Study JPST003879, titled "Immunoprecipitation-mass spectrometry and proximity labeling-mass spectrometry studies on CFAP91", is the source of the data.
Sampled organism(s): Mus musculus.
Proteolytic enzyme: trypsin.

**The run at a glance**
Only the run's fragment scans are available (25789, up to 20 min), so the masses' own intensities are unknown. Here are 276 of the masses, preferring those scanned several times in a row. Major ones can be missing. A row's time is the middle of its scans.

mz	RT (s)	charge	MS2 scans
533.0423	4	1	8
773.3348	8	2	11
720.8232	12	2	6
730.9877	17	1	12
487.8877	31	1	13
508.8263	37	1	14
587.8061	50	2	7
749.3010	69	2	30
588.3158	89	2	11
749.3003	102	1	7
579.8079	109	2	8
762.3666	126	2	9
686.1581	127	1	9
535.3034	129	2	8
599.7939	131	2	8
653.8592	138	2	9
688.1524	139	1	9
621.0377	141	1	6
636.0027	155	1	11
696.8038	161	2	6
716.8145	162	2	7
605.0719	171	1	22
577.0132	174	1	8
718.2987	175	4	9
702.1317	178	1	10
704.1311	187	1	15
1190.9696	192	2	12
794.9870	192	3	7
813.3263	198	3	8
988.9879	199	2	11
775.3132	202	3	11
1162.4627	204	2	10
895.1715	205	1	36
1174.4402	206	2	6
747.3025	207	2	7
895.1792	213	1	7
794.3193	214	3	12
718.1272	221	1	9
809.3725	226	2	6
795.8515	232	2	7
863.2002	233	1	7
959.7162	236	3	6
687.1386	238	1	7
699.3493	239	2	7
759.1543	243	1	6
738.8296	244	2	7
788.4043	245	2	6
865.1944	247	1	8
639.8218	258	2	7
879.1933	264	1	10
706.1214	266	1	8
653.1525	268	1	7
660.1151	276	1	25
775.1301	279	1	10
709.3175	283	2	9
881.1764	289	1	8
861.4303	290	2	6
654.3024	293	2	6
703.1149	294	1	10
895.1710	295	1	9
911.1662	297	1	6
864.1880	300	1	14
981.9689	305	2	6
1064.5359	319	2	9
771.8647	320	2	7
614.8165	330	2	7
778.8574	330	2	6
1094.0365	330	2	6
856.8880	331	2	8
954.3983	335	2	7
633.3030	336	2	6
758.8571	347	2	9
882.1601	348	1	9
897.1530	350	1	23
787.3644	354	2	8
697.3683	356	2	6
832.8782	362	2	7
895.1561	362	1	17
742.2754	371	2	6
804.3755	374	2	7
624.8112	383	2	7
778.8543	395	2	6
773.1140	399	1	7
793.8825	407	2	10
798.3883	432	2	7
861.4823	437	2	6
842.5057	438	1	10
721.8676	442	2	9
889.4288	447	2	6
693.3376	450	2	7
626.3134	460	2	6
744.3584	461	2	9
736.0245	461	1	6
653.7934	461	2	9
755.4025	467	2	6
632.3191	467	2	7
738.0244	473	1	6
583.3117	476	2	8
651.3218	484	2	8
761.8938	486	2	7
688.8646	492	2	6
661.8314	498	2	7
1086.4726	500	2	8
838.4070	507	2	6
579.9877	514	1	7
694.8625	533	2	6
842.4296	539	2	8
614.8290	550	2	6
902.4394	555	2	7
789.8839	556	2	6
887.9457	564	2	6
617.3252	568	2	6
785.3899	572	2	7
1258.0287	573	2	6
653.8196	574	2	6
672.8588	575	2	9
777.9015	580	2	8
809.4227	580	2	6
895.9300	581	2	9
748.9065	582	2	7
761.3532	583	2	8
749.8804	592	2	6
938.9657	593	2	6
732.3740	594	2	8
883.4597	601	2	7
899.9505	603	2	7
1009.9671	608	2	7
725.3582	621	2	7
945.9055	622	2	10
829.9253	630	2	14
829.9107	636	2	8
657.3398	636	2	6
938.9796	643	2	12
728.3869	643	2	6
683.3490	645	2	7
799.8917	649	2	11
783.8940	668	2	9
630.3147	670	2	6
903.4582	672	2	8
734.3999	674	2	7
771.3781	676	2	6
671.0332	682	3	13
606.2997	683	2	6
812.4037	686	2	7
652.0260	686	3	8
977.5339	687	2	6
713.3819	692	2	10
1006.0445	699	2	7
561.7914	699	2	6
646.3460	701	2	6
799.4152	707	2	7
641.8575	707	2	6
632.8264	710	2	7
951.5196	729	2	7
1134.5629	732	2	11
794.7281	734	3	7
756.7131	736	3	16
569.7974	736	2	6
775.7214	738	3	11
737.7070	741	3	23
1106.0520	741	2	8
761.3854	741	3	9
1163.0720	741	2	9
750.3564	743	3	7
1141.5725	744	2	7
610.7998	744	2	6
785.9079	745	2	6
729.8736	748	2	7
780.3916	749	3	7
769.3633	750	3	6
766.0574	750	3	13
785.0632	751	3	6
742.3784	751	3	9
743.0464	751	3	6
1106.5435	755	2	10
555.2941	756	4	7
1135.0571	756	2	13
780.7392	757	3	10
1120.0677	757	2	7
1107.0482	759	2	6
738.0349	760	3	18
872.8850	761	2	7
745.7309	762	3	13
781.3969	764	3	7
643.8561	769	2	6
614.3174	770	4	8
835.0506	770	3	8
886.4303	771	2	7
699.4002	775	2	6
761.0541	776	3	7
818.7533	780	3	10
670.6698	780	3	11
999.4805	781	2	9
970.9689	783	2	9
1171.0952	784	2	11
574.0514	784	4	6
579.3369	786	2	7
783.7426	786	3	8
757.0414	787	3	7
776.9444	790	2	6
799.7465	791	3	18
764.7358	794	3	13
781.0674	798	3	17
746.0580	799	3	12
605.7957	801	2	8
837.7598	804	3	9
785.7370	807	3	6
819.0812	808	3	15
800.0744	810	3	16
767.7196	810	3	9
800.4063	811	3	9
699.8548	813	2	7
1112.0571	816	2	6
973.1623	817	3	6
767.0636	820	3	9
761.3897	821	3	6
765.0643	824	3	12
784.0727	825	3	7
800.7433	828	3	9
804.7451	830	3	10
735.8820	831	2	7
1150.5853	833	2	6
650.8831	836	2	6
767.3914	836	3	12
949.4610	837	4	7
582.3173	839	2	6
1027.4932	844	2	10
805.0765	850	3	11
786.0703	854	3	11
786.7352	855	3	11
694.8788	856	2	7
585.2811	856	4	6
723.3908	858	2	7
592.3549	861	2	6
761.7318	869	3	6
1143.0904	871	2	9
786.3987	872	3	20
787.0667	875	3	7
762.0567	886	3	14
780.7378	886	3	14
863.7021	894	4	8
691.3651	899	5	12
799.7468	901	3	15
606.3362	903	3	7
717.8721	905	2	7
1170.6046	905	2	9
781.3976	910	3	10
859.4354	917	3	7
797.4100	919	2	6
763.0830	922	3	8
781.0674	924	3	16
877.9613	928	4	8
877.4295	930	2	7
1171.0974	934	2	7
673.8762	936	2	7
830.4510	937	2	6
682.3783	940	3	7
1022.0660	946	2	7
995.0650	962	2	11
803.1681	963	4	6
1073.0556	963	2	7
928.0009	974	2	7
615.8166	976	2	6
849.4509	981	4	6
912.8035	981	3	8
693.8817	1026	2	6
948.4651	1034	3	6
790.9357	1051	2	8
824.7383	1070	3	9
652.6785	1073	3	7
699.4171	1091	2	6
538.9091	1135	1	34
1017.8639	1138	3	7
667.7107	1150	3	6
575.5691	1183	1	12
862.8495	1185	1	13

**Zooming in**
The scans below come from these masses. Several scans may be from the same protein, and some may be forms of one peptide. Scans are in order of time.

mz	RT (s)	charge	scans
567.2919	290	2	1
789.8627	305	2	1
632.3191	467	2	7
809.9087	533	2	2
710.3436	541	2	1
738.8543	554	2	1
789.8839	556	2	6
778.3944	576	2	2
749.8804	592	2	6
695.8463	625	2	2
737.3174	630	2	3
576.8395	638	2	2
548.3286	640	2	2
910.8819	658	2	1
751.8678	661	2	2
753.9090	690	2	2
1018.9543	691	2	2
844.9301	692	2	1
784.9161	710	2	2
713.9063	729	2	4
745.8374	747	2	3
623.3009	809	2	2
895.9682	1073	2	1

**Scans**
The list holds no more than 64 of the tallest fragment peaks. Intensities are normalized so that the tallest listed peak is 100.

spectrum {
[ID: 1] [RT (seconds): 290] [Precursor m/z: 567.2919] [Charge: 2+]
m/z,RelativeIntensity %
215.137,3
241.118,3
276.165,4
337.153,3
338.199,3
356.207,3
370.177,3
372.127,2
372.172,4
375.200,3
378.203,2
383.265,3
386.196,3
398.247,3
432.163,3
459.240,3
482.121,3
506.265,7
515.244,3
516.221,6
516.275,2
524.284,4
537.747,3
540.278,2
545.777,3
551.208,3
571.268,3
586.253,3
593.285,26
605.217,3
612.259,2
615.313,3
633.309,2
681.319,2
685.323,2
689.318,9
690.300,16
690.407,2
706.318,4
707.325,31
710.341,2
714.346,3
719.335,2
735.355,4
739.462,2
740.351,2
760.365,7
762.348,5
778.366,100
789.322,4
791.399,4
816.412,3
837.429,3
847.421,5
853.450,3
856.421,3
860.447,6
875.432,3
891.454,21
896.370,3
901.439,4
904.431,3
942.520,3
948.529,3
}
Proposed peptide: ELLANSETTR
Match confidence: confident, 99%
Protein: Immunity related GTPase cinema (Irgc, D3Z720)
Identified fragments:
m/z 276.165: y2
m/z 506.265: y4
m/z 593.285: y5
m/z 707.325: y6
m/z 778.366: y7
m/z 891.454: y8
m/z 689.318: y6-H2O
m/z 690.300: y6-NH3
m/z 760.365: y7-H2O
m/z 740.351: b7-NH3
m/z 215.137: a2

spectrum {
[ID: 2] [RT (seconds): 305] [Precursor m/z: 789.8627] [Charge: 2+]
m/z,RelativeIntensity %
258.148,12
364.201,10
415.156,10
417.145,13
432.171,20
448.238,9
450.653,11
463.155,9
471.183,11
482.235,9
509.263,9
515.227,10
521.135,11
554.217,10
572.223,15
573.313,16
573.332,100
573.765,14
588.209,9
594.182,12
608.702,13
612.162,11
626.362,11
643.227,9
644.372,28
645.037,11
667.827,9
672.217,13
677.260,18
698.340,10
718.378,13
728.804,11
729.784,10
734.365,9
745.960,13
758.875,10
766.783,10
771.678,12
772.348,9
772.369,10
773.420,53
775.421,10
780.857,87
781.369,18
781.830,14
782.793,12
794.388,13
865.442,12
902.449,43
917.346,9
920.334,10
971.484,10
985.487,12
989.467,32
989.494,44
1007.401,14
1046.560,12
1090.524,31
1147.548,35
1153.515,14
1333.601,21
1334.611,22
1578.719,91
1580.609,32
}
Proposed peptide: (+57.02)-STGEGTSEEAPLSTR
Match confidence: leaning, 65%
Other contenders: STGE(+57.02)GTSEEAPLSTR - doubtful, 5%
Same sequence; the site is what is uncertain.
Protein: Immunity related GTPase cinema (Irgc, D3Z720), if the peptide is right
Identified fragments for the first candidate:
m/z 573.332: y5
m/z 644.372: y6
m/z 773.420: y7
m/z 902.449: y8
m/z 989.494: y9
m/z 1090.524: y10
m/z 1147.548: y11
m/z 1333.601: y13
m/z 432.171: b4
m/z 677.260: b7
m/z 626.362: y6-H2O
m/z 971.484: y9-H2O
m/z 471.183: b5-H2O
m/z 572.223: b6-H2O
m/z 917.346: b9-H2O
m/z 780.857: parent-H2O 2+
m/z 1578.719: parent
m/z 1334.611: y13 isotope

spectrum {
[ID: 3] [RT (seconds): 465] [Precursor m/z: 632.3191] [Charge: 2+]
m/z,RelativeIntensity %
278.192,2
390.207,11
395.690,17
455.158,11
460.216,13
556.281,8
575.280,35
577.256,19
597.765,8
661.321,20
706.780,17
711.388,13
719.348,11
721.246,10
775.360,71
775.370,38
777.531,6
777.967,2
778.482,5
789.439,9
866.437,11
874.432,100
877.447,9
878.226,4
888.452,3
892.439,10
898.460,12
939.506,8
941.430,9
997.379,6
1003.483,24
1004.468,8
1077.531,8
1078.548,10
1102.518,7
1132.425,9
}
Proposed peptide: LFEVGGSPSNTR
Match confidence: fairly confident, 90%
Protein: Serine/threonine-protein phosphatase 2B catalytic subunit gamma isoform (Ppp3cc, P48455)
Identified fragments:
m/z 661.321: y6
m/z 775.370: y8
m/z 1003.483: y10
m/z 390.207: b3
m/z 874.432: b9
m/z 460.216: y4-NH3
m/z 556.281: y5-H2O

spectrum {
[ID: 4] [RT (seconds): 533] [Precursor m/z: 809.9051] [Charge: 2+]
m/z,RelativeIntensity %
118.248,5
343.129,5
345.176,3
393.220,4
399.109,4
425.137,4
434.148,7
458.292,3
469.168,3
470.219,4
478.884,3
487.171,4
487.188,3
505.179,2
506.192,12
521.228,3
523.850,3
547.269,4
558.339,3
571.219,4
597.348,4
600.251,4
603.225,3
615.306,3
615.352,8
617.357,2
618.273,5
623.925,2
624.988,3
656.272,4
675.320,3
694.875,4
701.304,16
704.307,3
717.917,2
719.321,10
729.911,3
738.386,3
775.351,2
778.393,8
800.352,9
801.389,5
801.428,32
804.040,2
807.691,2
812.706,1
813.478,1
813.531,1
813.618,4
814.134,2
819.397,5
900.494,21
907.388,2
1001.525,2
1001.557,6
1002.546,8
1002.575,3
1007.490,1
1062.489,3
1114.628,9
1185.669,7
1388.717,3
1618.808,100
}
Proposed peptide: (+57.02)-SSDSALTVWGTGKPR
Match confidence: leaning, 70%
Protein: GDP-L-fucose synthase (Gfus, P23591), if the peptide is right
Identified fragments:
m/z 558.339: y5
m/z 615.352: y6
m/z 801.428: y7
m/z 900.494: y8
m/z 1001.557: y9
m/z 1114.628: y10
m/z 1185.669: y11
m/z 434.148: b4
m/z 505.179: b5
m/z 618.273: b6
m/z 719.321: b7
m/z 597.348: y6-H2O
m/z 487.171: b5-H2O
m/z 600.251: b6-H2O
m/z 701.304: b7-H2O
m/z 801.389: parent-NH3 2+
m/z 1618.808: parent

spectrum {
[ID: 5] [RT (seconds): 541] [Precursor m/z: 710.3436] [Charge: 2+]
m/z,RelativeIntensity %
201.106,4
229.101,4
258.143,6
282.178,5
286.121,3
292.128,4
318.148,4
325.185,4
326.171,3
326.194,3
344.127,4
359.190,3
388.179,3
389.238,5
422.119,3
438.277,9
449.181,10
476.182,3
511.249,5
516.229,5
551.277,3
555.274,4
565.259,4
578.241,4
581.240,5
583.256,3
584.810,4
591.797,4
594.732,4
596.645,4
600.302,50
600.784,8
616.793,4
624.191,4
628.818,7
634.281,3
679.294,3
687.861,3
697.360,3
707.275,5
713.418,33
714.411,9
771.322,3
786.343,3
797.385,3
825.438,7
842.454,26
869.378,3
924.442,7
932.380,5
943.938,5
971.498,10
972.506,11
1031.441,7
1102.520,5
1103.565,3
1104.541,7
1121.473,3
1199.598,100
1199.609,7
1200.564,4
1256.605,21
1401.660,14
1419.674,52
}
Proposed peptide: YGPMEEPQVIEK
Match confidence: confident, 99%
Protein: Phospholipid hydroperoxide glutathione peroxidase GPX4 (Gpx4, O70325)
Identified fragments:
m/z 389.238: y3
m/z 713.418: y6
m/z 842.454: y7
m/z 971.498: y8
m/z 1199.598: y10
m/z 600.302: y10 2+
m/z 1256.605: y11
m/z 628.818: y11 2+
m/z 318.148: b3
m/z 449.181: b4
m/z 707.275: b6
m/z 932.380: b8
m/z 1031.441: b9
m/z 258.143: y2-H2O
m/z 825.438: y7-NH3
m/z 591.797: y10-NH3 2+
m/z 1419.674: parent
m/z 201.106: internal PM-CO
m/z 229.101: internal PM
m/z 286.121: internal GPM
m/z 325.185: internal PQV
m/z 972.506: y8 isotope

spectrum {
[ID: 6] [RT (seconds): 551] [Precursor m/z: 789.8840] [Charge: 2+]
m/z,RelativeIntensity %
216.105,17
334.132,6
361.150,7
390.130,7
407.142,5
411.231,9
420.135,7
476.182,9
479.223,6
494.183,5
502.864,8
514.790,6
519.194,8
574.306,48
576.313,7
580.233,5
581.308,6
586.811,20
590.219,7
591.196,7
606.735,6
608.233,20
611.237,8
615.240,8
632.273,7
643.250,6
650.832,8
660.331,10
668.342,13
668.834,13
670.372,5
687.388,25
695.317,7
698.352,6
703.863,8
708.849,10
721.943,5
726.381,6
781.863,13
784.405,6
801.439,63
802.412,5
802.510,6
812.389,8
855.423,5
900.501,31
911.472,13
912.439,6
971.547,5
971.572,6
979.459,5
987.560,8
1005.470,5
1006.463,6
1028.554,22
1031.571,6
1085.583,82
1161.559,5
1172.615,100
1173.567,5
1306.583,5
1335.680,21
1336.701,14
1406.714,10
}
Proposed peptide: (+57.02)-DAYSGGAVNLYHVR
Match confidence: fairly confident, 85%
Protein: Proteasome subunit beta type-5 (Psmb5, O55234)
Identified fragments:
m/z 574.306: y4
m/z 687.388: y5
m/z 801.439: y6
m/z 900.501: y7
m/z 971.547: y8
m/z 1028.554: y9
m/z 514.790: y9 2+
m/z 1085.583: y10
m/z 1172.615: y11
m/z 586.811: y11 2+
m/z 1335.680: y12
m/z 668.342: y12 2+
m/z 1406.714: y13
m/z 703.863: y13 2+
m/z 494.183: b4
m/z 608.233: b6
m/z 1005.470: b10
m/z 670.372: y5-NH3
m/z 784.405: y6-NH3
m/z 476.182: b4-H2O
m/z 590.219: b6-H2O
m/z 580.233: a6

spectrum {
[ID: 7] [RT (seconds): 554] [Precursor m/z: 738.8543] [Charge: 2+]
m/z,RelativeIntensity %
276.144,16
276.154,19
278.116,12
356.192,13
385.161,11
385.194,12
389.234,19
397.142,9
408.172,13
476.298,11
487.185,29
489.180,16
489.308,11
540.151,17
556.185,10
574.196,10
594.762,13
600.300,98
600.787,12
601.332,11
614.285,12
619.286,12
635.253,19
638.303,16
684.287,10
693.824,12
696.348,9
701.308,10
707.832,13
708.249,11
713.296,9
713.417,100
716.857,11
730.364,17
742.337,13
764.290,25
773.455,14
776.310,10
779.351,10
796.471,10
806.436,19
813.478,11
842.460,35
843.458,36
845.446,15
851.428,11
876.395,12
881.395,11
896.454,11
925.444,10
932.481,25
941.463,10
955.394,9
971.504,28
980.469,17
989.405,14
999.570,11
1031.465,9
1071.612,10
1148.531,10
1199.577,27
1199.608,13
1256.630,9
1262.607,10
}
Compared with scan 5, the neutral mass is about 57.02 Da heavier. Shared peaks include scan 5's y3, y6, y7, y8, y10, y10 2+ and y11. Moved by the same mass: scan 5's b6 to 764.290, b8 to 989.405.
Proposed peptide: (+57.02)-YGPMEEPQVIEK
Match confidence: fairly confident, 85%
Protein: Phospholipid hydroperoxide glutathione peroxidase GPX4 (Gpx4, O70325)
Identified fragments:
m/z 276.154: y2
m/z 389.234: y3
m/z 713.417: y6
m/z 842.460: y7
m/z 971.504: y8
m/z 1199.608: y10
m/z 600.300: y10 2+
m/z 1256.630: y11
m/z 278.116: b2
m/z 635.253: b5
m/z 764.290: b6
m/z 989.405: b8
m/z 487.185: internal PMEE
m/z 843.458: y7 isotope

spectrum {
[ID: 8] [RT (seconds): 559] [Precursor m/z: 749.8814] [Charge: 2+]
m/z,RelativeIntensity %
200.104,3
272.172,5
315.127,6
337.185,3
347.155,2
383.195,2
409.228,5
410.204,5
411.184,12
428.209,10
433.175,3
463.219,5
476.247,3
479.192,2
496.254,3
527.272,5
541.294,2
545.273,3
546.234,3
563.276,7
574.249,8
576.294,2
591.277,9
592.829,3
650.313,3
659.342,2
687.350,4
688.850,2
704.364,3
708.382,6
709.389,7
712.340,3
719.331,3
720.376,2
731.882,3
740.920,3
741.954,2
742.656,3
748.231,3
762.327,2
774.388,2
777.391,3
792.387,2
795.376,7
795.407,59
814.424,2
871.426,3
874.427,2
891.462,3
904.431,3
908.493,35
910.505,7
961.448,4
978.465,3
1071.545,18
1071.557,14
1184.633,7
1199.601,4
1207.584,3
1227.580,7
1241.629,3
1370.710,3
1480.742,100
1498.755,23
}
Proposed peptide: QADLYISEGLHPR
Match confidence: confident, 99%
Protein: T-complex protein 1 subunit zeta (Cct6a, P80317) (or a close relative)
Identified fragments:
m/z 272.172: y2
m/z 409.228: y3
m/z 708.382: y6
m/z 795.407: y7
m/z 908.493: y8
m/z 1071.557: y9
m/z 1184.633: y10
m/z 592.829: y10 2+
m/z 1370.710: y12
m/z 200.104: b2
m/z 315.127: b3
m/z 428.209: b4
m/z 591.277: b5
m/z 704.364: b6
m/z 1227.580: b11
m/z 777.391: y7-H2O
m/z 891.462: y8-NH3
m/z 527.272: y9-H2O 2+
m/z 410.204: b4-H2O
m/z 411.184: b4-NH3
m/z 574.249: b5-NH3
m/z 1199.601: a11
m/z 1498.755: parent
m/z 463.219: internal ADLY

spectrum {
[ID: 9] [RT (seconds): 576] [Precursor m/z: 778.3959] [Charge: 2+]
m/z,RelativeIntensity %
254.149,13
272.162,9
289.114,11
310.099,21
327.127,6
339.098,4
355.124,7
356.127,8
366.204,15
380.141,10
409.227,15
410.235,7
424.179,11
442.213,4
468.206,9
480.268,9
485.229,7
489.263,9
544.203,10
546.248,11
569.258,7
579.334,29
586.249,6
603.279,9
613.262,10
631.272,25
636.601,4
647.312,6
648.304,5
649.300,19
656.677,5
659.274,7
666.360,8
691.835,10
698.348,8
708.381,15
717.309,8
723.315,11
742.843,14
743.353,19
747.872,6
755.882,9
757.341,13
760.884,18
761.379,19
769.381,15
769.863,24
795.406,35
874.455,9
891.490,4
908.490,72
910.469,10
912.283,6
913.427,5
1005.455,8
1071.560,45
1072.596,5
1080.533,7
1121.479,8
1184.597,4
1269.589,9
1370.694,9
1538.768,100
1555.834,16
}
Against scan 8, the neutral mass is about 57.03 Da heavier. The peaks in common include scan 8's y3, y6, y7, y8, y9 and y12. Moved by the same mass: that scan's b4 to 485.229, b5 to 648.304, b6 to 761.379.
Proposed peptide: (+57.02)-QADLYISEGLHPR
Match confidence: tentative, 55%
Other contenders: QAD(+57.02)LYISEGLHPR - doubtful, 15%
Same sequence; the site is what is uncertain.
Protein: T-complex protein 1 subunit zeta (Cct6a, P80317) (or a close relative), if the peptide is right
Identified fragments for the first candidate:
m/z 409.227: y3
m/z 579.334: y5
m/z 708.381: y6
m/z 795.406: y7
m/z 908.490: y8
m/z 1071.560: y9
m/z 1370.694: y12
m/z 485.229: b4
m/z 648.304: b5
m/z 761.379: b6
m/z 355.124: b3-NH3
m/z 468.206: b4-NH3
m/z 631.272: b5-NH3
m/z 769.381: parent-H2O 2+

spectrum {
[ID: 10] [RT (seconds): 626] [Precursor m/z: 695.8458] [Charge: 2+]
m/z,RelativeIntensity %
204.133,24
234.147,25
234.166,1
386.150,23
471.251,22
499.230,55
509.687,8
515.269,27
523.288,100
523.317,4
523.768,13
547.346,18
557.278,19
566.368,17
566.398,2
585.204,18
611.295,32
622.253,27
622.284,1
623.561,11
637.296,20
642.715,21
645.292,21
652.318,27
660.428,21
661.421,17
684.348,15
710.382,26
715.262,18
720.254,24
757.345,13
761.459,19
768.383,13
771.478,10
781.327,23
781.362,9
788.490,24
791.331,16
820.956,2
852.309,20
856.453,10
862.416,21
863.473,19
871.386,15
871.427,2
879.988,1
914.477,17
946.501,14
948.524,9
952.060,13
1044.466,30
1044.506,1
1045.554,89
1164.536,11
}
Proposed peptide: ESEPC(+57.02)QLLLSSK
Match confidence: confident, 99%
Protein: Histone H1.9 (H1-9, Q9QYL0)
Identified fragments:
m/z 234.147: y2
m/z 547.346: y5
m/z 660.428: y6
m/z 788.490: y7
m/z 948.524: y8
m/z 1045.554: y9
m/z 523.288: y9 2+
m/z 585.204: b5-H2O
m/z 386.150: internal PC(+57.02)Q
m/z 515.269: internal C(+57.02)QLL

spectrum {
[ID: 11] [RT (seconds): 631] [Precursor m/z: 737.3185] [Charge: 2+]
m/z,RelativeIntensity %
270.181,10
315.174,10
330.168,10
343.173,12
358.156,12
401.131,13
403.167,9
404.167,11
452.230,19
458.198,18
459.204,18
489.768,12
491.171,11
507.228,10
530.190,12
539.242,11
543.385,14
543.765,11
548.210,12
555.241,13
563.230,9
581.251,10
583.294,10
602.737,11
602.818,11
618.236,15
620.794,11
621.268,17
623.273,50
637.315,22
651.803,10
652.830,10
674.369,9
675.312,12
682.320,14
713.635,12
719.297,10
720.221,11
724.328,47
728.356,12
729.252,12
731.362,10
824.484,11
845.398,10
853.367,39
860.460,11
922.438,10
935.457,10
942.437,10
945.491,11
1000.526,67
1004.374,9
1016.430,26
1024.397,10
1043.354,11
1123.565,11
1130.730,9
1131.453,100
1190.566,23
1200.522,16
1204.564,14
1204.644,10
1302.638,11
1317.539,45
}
Proposed peptide: (+57.02)-VWDYETGDFER
Match confidence: fairly confident, 85%
Protein: Platelet-activating factor acetylhydrolase IB subunit beta (Pafah1b1, P63005)
Identified fragments:
m/z 623.273: y5
m/z 724.328: y6
m/z 853.367: y7
m/z 1016.430: y8
m/z 1131.453: y9
m/z 1317.539: y10
m/z 343.173: b2
m/z 458.198: b3
m/z 621.268: b4

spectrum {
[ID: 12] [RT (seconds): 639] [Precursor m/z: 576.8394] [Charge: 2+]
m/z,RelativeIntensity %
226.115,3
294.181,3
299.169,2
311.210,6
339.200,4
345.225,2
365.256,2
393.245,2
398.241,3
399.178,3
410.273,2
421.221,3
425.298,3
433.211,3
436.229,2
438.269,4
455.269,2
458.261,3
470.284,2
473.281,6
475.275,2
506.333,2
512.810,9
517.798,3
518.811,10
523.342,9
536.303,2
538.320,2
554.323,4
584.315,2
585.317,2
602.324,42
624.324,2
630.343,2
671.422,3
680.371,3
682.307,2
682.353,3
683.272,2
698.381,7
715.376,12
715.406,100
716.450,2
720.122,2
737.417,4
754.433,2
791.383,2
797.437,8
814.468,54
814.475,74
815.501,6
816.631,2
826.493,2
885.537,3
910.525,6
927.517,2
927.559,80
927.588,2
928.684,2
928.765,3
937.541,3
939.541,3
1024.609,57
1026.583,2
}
Proposed peptide: (+57.02)-APLVLEQGLR
Match confidence: fairly confident, 85%
Protein: Hydroxymethylglutaryl-CoA synthase, mitochondrial (Hmgcs2, P54869)
Identified fragments:
m/z 345.225: y3
m/z 473.281: y4
m/z 602.324: y5
m/z 715.406: y6
m/z 814.475: y7
m/z 927.559: y8
m/z 1024.609: y9
m/z 512.810: y9 2+
m/z 226.115: b2
m/z 339.200: b3
m/z 438.269: b4
m/z 455.269: y4-H2O
m/z 584.315: y5-H2O
m/z 698.381: y6-NH3
m/z 910.525: y8-NH3
m/z 311.210: a3
m/z 410.273: a4
m/z 299.169: internal QGL

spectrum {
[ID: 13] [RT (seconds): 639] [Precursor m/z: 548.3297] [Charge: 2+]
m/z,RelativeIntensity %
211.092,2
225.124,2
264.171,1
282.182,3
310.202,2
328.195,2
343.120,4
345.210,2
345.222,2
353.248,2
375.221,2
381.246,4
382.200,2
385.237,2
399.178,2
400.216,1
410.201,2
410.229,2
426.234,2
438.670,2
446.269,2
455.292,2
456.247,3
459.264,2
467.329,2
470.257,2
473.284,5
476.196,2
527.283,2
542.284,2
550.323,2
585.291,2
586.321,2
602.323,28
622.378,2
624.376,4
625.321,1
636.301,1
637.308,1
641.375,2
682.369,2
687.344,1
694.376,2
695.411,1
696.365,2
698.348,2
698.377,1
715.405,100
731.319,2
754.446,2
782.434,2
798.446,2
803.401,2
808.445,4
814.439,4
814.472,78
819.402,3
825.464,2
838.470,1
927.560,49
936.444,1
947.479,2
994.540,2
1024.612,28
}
Against scan 12, the neutral mass is about 57.02 Da lighter. Recurring here: that scan's y3, y4, y5, y6, y7, y8 and y9. Shifted by that mass: that scan's b3 to 282.182, b4 to 381.246.
Proposed peptide: APLVLEQGLR
Match confidence: confident, 99%
Protein: Hydroxymethylglutaryl-CoA synthase, mitochondrial (Hmgcs2, P54869)
Identified fragments:
m/z 345.222: y3
m/z 473.284: y4
m/z 602.323: y5
m/z 715.405: y6
m/z 814.472: y7
m/z 927.560: y8
m/z 1024.612: y9
m/z 282.182: b3
m/z 381.246: b4
m/z 808.445: b8
m/z 328.195: y3-NH3
m/z 456.247: y4-NH3
m/z 585.291: y5-NH3
m/z 698.377: y6-NH3
m/z 264.171: b3-H2O
m/z 470.257: internal VLEQ

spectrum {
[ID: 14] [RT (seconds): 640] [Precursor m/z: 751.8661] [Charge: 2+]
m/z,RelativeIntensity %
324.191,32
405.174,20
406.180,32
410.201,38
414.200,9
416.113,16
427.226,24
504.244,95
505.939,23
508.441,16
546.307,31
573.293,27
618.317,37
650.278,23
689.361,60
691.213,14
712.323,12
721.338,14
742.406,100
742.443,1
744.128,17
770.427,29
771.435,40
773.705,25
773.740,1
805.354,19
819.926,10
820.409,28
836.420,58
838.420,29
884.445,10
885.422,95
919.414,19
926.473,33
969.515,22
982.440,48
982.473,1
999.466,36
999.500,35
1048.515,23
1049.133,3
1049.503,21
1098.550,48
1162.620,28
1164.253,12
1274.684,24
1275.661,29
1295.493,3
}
Proposed peptide: (+57.02)-FAEVYFAQSQQK
Match confidence: doubtful, 30%
Protein: Malectin (Mlec, Q6ZQI3), if the peptide is right
Identified fragments:
m/z 618.317: y5
m/z 689.361: y6
m/z 836.420: y7
m/z 999.500: y8
m/z 1098.550: y9
m/z 405.174: b3
m/z 504.244: b4
m/z 885.422: b7
m/z 410.201: y7-NH3 2+
m/z 982.473: y8-NH3

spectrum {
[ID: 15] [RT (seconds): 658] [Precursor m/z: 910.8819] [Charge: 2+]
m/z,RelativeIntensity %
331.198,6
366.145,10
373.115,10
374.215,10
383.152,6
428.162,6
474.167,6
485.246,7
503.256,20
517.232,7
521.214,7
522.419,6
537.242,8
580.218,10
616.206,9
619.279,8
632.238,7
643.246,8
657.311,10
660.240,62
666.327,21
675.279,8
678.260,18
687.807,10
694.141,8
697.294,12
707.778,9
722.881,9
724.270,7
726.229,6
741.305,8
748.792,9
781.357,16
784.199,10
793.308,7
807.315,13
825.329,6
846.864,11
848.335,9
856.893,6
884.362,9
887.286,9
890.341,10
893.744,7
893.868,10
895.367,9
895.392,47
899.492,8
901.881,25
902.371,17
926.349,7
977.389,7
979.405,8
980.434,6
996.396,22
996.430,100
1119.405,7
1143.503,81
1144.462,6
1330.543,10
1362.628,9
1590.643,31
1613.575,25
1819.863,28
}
Proposed peptide: ETC(+57.02)TWFTDNYEQAR
Match confidence: confident, 98%
Protein: GDP-L-fucose synthase (Gfus, P23591)
Identified fragments:
m/z 374.215: y3
m/z 503.256: y4
m/z 666.327: y5
m/z 895.392: y7
m/z 996.430: y8
m/z 1143.503: y9
m/z 1590.643: y12
m/z 678.260: b5
m/z 825.329: b6
m/z 485.246: y4-H2O
m/z 979.405: y8-NH3
m/z 373.115: b3-H2O
m/z 474.167: b4-H2O
m/z 660.240: b5-H2O
m/z 807.315: b6-H2O
m/z 901.881: parent-H2O 2+
m/z 902.371: parent-NH3 2+

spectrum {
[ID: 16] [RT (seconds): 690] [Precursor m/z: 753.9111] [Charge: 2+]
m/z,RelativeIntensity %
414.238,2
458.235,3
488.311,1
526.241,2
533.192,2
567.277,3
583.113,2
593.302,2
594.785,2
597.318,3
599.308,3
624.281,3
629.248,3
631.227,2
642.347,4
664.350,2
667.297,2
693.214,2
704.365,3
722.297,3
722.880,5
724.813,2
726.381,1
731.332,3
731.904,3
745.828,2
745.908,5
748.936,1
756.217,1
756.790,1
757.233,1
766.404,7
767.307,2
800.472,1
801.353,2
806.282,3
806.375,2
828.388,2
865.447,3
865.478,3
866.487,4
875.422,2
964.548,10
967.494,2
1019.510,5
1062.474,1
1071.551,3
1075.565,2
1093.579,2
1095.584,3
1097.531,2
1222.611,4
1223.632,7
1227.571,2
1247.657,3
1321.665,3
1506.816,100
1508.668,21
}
Proposed peptide: (+57.02)-KVEEVVYDLSIR
Match confidence: tentative, 50%
Other contenders: KVE(+57.02)EVVYDLSIR - doubtful, 10%; K(+57.02)VEEVVYDLSIR - doubtful, 5%
Same sequence; the site is what is uncertain.
Protein: Translin (Tsn, Q62348), if the peptide is right
Identified fragments for the first candidate:
m/z 488.311: y4
m/z 766.404: y6
m/z 865.478: y7
m/z 964.548: y8
m/z 1093.579: y9
m/z 1222.611: y10
m/z 414.238: b3
m/z 642.347: b5
m/z 1019.510: b8
m/z 1075.565: y9-H2O
m/z 526.241: b4-NH3
m/z 1506.816: parent

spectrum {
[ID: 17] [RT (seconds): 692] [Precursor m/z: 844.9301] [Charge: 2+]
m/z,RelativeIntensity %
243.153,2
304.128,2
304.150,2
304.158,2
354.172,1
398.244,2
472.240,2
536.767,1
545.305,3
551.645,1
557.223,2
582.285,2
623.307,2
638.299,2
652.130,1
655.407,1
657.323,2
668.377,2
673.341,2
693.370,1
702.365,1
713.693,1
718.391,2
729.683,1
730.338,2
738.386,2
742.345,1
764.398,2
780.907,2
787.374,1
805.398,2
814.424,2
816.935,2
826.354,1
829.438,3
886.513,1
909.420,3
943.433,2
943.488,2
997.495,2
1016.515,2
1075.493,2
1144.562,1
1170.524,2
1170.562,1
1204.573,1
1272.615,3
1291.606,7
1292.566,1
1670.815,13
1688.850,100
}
Proposed peptide: (+57.02)-ALGVSNFNHFQIER
Match confidence: fairly confident, 85%
Protein: Aldose reductase-related protein 2 (Akr1b8, P45377)
Identified fragments:
m/z 304.158: y2
m/z 545.305: y4
m/z 829.438: y6
m/z 943.488: y7
m/z 472.240: y7 2+
m/z 1204.573: y9
m/z 1291.606: y10
m/z 780.907: y13 2+
m/z 398.244: b4
m/z 997.495: b9
m/z 1144.562: b10
m/z 1272.615: b11
m/z 536.767: y8-H2O 2+
m/z 582.285: b6-NH3
m/z 1688.850: parent

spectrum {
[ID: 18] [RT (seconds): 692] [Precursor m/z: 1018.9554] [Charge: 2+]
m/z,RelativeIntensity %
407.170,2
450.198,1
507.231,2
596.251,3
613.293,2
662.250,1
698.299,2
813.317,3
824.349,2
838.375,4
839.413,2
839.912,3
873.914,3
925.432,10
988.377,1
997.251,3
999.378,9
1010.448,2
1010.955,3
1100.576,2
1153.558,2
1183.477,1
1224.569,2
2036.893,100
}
Proposed peptide: (+57.02)-FSGWYDADLSPAGHEEAK
Match confidence: doubtful, 35%
Protein: Phosphoglycerate mutase 1 (Pgam1, Q9DBJ1), if the peptide is right
Identified fragments:
m/z 613.293: y5
m/z 925.432: y9
m/z 1153.558: y11
m/z 1224.569: y12
m/z 698.299: b5
m/z 813.317: b6
m/z 999.378: b8
m/z 1010.448: parent-NH3 2+
m/z 2036.893: parent
m/z 1010.955: parent-NH3 2+ isotope

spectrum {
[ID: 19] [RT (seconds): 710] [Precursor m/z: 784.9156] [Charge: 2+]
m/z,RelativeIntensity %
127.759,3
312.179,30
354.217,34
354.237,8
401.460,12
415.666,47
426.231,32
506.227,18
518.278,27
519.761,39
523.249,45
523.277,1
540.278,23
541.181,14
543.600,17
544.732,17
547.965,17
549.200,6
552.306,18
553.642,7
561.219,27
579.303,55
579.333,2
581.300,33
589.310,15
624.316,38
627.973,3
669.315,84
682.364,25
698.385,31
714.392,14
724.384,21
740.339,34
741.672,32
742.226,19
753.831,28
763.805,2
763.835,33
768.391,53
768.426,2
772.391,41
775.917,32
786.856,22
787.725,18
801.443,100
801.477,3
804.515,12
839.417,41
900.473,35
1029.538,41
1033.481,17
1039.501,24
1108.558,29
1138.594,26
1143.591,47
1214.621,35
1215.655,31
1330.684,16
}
Proposed peptide: (+57.02)-SPLANEVSPETVLR
Match confidence: doubtful, 35%
Protein: Immunity related GTPase cinema (Irgc, D3Z720), if the peptide is right
Identified fragments:
m/z 801.443: y7
m/z 1029.538: y9
m/z 1143.591: y10
m/z 1214.621: y11
m/z 426.231: b4
m/z 540.278: b5
m/z 669.315: b6
m/z 768.391: b7
m/z 523.249: b5-NH3
m/z 775.917: parent-H2O 2+

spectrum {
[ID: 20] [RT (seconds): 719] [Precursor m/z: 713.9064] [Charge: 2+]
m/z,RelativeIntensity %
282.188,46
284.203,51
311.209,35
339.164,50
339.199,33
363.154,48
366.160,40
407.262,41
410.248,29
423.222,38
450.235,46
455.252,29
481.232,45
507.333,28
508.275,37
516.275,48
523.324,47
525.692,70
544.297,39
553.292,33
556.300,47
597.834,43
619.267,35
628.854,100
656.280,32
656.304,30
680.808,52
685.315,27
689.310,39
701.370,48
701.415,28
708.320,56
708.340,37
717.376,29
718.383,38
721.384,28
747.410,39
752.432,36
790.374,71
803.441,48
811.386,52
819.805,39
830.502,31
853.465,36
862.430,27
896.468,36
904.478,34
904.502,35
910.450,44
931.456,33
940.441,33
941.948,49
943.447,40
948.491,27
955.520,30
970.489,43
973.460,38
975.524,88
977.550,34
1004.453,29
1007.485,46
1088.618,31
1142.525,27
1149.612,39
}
Proposed peptide: LGPALATGNVVVM(+57.02)K
Match confidence: doubtful, 35%
Protein: Aldehyde dehydrogenase, mitochondrial (Aldh2, P47738), if the peptide is right
Identified fragments:
m/z 803.441: y7
m/z 904.502: y8
m/z 975.524: y9
m/z 1088.618: y10
m/z 628.854: y12 2+
m/z 339.199: b4
m/z 523.324: b6
m/z 516.275: y4-NH3
m/z 311.209: a4

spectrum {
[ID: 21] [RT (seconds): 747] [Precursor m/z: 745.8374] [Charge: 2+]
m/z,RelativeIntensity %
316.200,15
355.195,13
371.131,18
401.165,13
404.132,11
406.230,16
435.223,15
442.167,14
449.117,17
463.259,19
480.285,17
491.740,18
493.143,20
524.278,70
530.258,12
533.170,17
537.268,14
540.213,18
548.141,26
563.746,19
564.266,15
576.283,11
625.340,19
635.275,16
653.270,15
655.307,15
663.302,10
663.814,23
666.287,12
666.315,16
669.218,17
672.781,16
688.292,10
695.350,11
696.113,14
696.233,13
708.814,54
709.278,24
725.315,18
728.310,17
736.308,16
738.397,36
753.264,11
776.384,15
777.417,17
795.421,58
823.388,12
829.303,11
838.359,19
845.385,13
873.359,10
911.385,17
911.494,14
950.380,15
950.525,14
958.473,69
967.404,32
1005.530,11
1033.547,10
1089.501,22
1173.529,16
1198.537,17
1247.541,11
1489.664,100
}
Proposed peptide: (+57.02)-WC(+57.02)EYGLTFTEK
Match confidence: fairly confident, 90%
Protein: Non-selective voltage-gated ion channel VDAC2 (Vdac2, Q60930)
Identified fragments:
m/z 524.278: y4
m/z 738.397: y6
m/z 795.421: y7
m/z 958.473: y8
m/z 1247.541: y10
m/z 404.132: b2
m/z 533.170: b3
m/z 696.233: b4
m/z 753.264: b5
m/z 967.404: b7
m/z 777.417: y7-H2O
m/z 435.223: internal YGLT

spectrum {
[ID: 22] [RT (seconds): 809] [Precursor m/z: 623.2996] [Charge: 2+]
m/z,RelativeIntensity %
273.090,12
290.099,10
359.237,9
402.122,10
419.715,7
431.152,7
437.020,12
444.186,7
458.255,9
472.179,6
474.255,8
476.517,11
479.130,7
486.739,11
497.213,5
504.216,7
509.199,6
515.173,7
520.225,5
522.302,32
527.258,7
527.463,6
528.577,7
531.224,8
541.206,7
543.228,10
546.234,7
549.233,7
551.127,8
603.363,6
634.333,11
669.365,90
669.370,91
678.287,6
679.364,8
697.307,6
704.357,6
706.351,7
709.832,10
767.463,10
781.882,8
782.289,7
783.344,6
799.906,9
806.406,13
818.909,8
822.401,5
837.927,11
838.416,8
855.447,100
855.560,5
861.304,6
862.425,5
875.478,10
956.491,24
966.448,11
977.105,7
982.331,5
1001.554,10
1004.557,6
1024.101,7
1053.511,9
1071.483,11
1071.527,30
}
Proposed peptide: SSDTWFYLAR
Match confidence: confident, 99%
Protein: Sodium/potassium-transporting ATPase subunit alpha-4 (Atp1a4, Q9WV27)
Identified fragments:
m/z 359.237: y3
m/z 522.302: y4
m/z 669.370: y5
m/z 855.447: y6
m/z 956.491: y7
m/z 1071.527: y8
m/z 290.099: b3
m/z 1071.483: b9
m/z 838.416: y6-NH3
m/z 419.715: y6-NH3 2+
m/z 1053.511: y8-H2O
m/z 527.258: y8-H2O 2+
m/z 497.213: internal WFY

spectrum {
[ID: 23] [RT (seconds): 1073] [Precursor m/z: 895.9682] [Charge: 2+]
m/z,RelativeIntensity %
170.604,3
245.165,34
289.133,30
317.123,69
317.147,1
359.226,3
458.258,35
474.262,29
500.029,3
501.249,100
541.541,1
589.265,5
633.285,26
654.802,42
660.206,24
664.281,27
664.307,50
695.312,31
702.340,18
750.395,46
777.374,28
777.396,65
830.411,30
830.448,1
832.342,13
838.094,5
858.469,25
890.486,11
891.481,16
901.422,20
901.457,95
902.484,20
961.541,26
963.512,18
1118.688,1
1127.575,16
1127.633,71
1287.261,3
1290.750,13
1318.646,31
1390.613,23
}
Proposed peptide: (+57.02)-VC(+57.02)ALYILAGTVDDVPK
Match confidence: tentative, 40%
Protein: Malectin (Mlec, Q6ZQI3), if the peptide is right
Identified fragments:
m/z 458.258: y4
m/z 830.411: y8
m/z 901.457: y9
m/z 1127.633: y11
m/z 317.123: b2
m/z 501.249: b4
m/z 664.307: b5
m/z 777.396: b6
m/z 890.486: b7
m/z 289.133: a2

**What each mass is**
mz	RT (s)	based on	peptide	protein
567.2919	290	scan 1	ELLANSETTR	Irgc
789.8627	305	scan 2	(+57.02)-STGEGTSEEAPLSTR (uncertain)	Irgc, if the peptide is right
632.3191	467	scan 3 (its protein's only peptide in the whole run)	LFEVGGSPSNTR	Ppp3cc (rests on one peptide)
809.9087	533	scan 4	(+57.02)-SSDSALTVWGTGKPR (uncertain)	Gfus, if the peptide is right
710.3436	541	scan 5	YGPMEEPQVIEK	Gpx4
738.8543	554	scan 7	(+57.02)-YGPMEEPQVIEK	Gpx4
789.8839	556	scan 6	(+57.02)-DAYSGGAVNLYHVR	Psmb5
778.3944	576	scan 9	(+57.02)-QADLYISEGLHPR (uncertain)	Cct6a (or a close relative), if the peptide is right
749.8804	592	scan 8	QADLYISEGLHPR	Cct6a (or a close relative)
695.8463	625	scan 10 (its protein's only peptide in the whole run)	ESEPC(+57.02)QLLLSSK	H1-9 (rests on one peptide)
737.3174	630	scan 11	(+57.02)-VWDYETGDFER	Pafah1b1
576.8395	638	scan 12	(+57.02)-APLVLEQGLR	Hmgcs2
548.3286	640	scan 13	APLVLEQGLR	Hmgcs2
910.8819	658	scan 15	ETC(+57.02)TWFTDNYEQAR	Gfus
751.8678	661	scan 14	(+57.02)-FAEVYFAQSQQK (only a guess)	Mlec, if the peptide is right
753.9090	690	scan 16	(+57.02)-KVEEVVYDLSIR (only a guess)	Tsn, if the peptide is right
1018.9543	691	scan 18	(+57.02)-FSGWYDADLSPAGHEEAK (only a guess)	Pgam1, if the peptide is right
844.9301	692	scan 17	(+57.02)-ALGVSNFNHFQIER	Akr1b8
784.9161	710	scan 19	(+57.02)-SPLANEVSPETVLR (only a guess)	Irgc, if the peptide is right
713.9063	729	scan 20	LGPALATGNVVVM(+57.02)K (only a guess)	Aldh2, if the peptide is right
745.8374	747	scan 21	(+57.02)-WC(+57.02)EYGLTFTEK	Vdac2
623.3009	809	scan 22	SSDTWFYLAR	Atp1a4
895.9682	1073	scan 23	(+57.02)-VC(+57.02)ALYILAGTVDDVPK (only a guess)	Mlec, if the peptide is right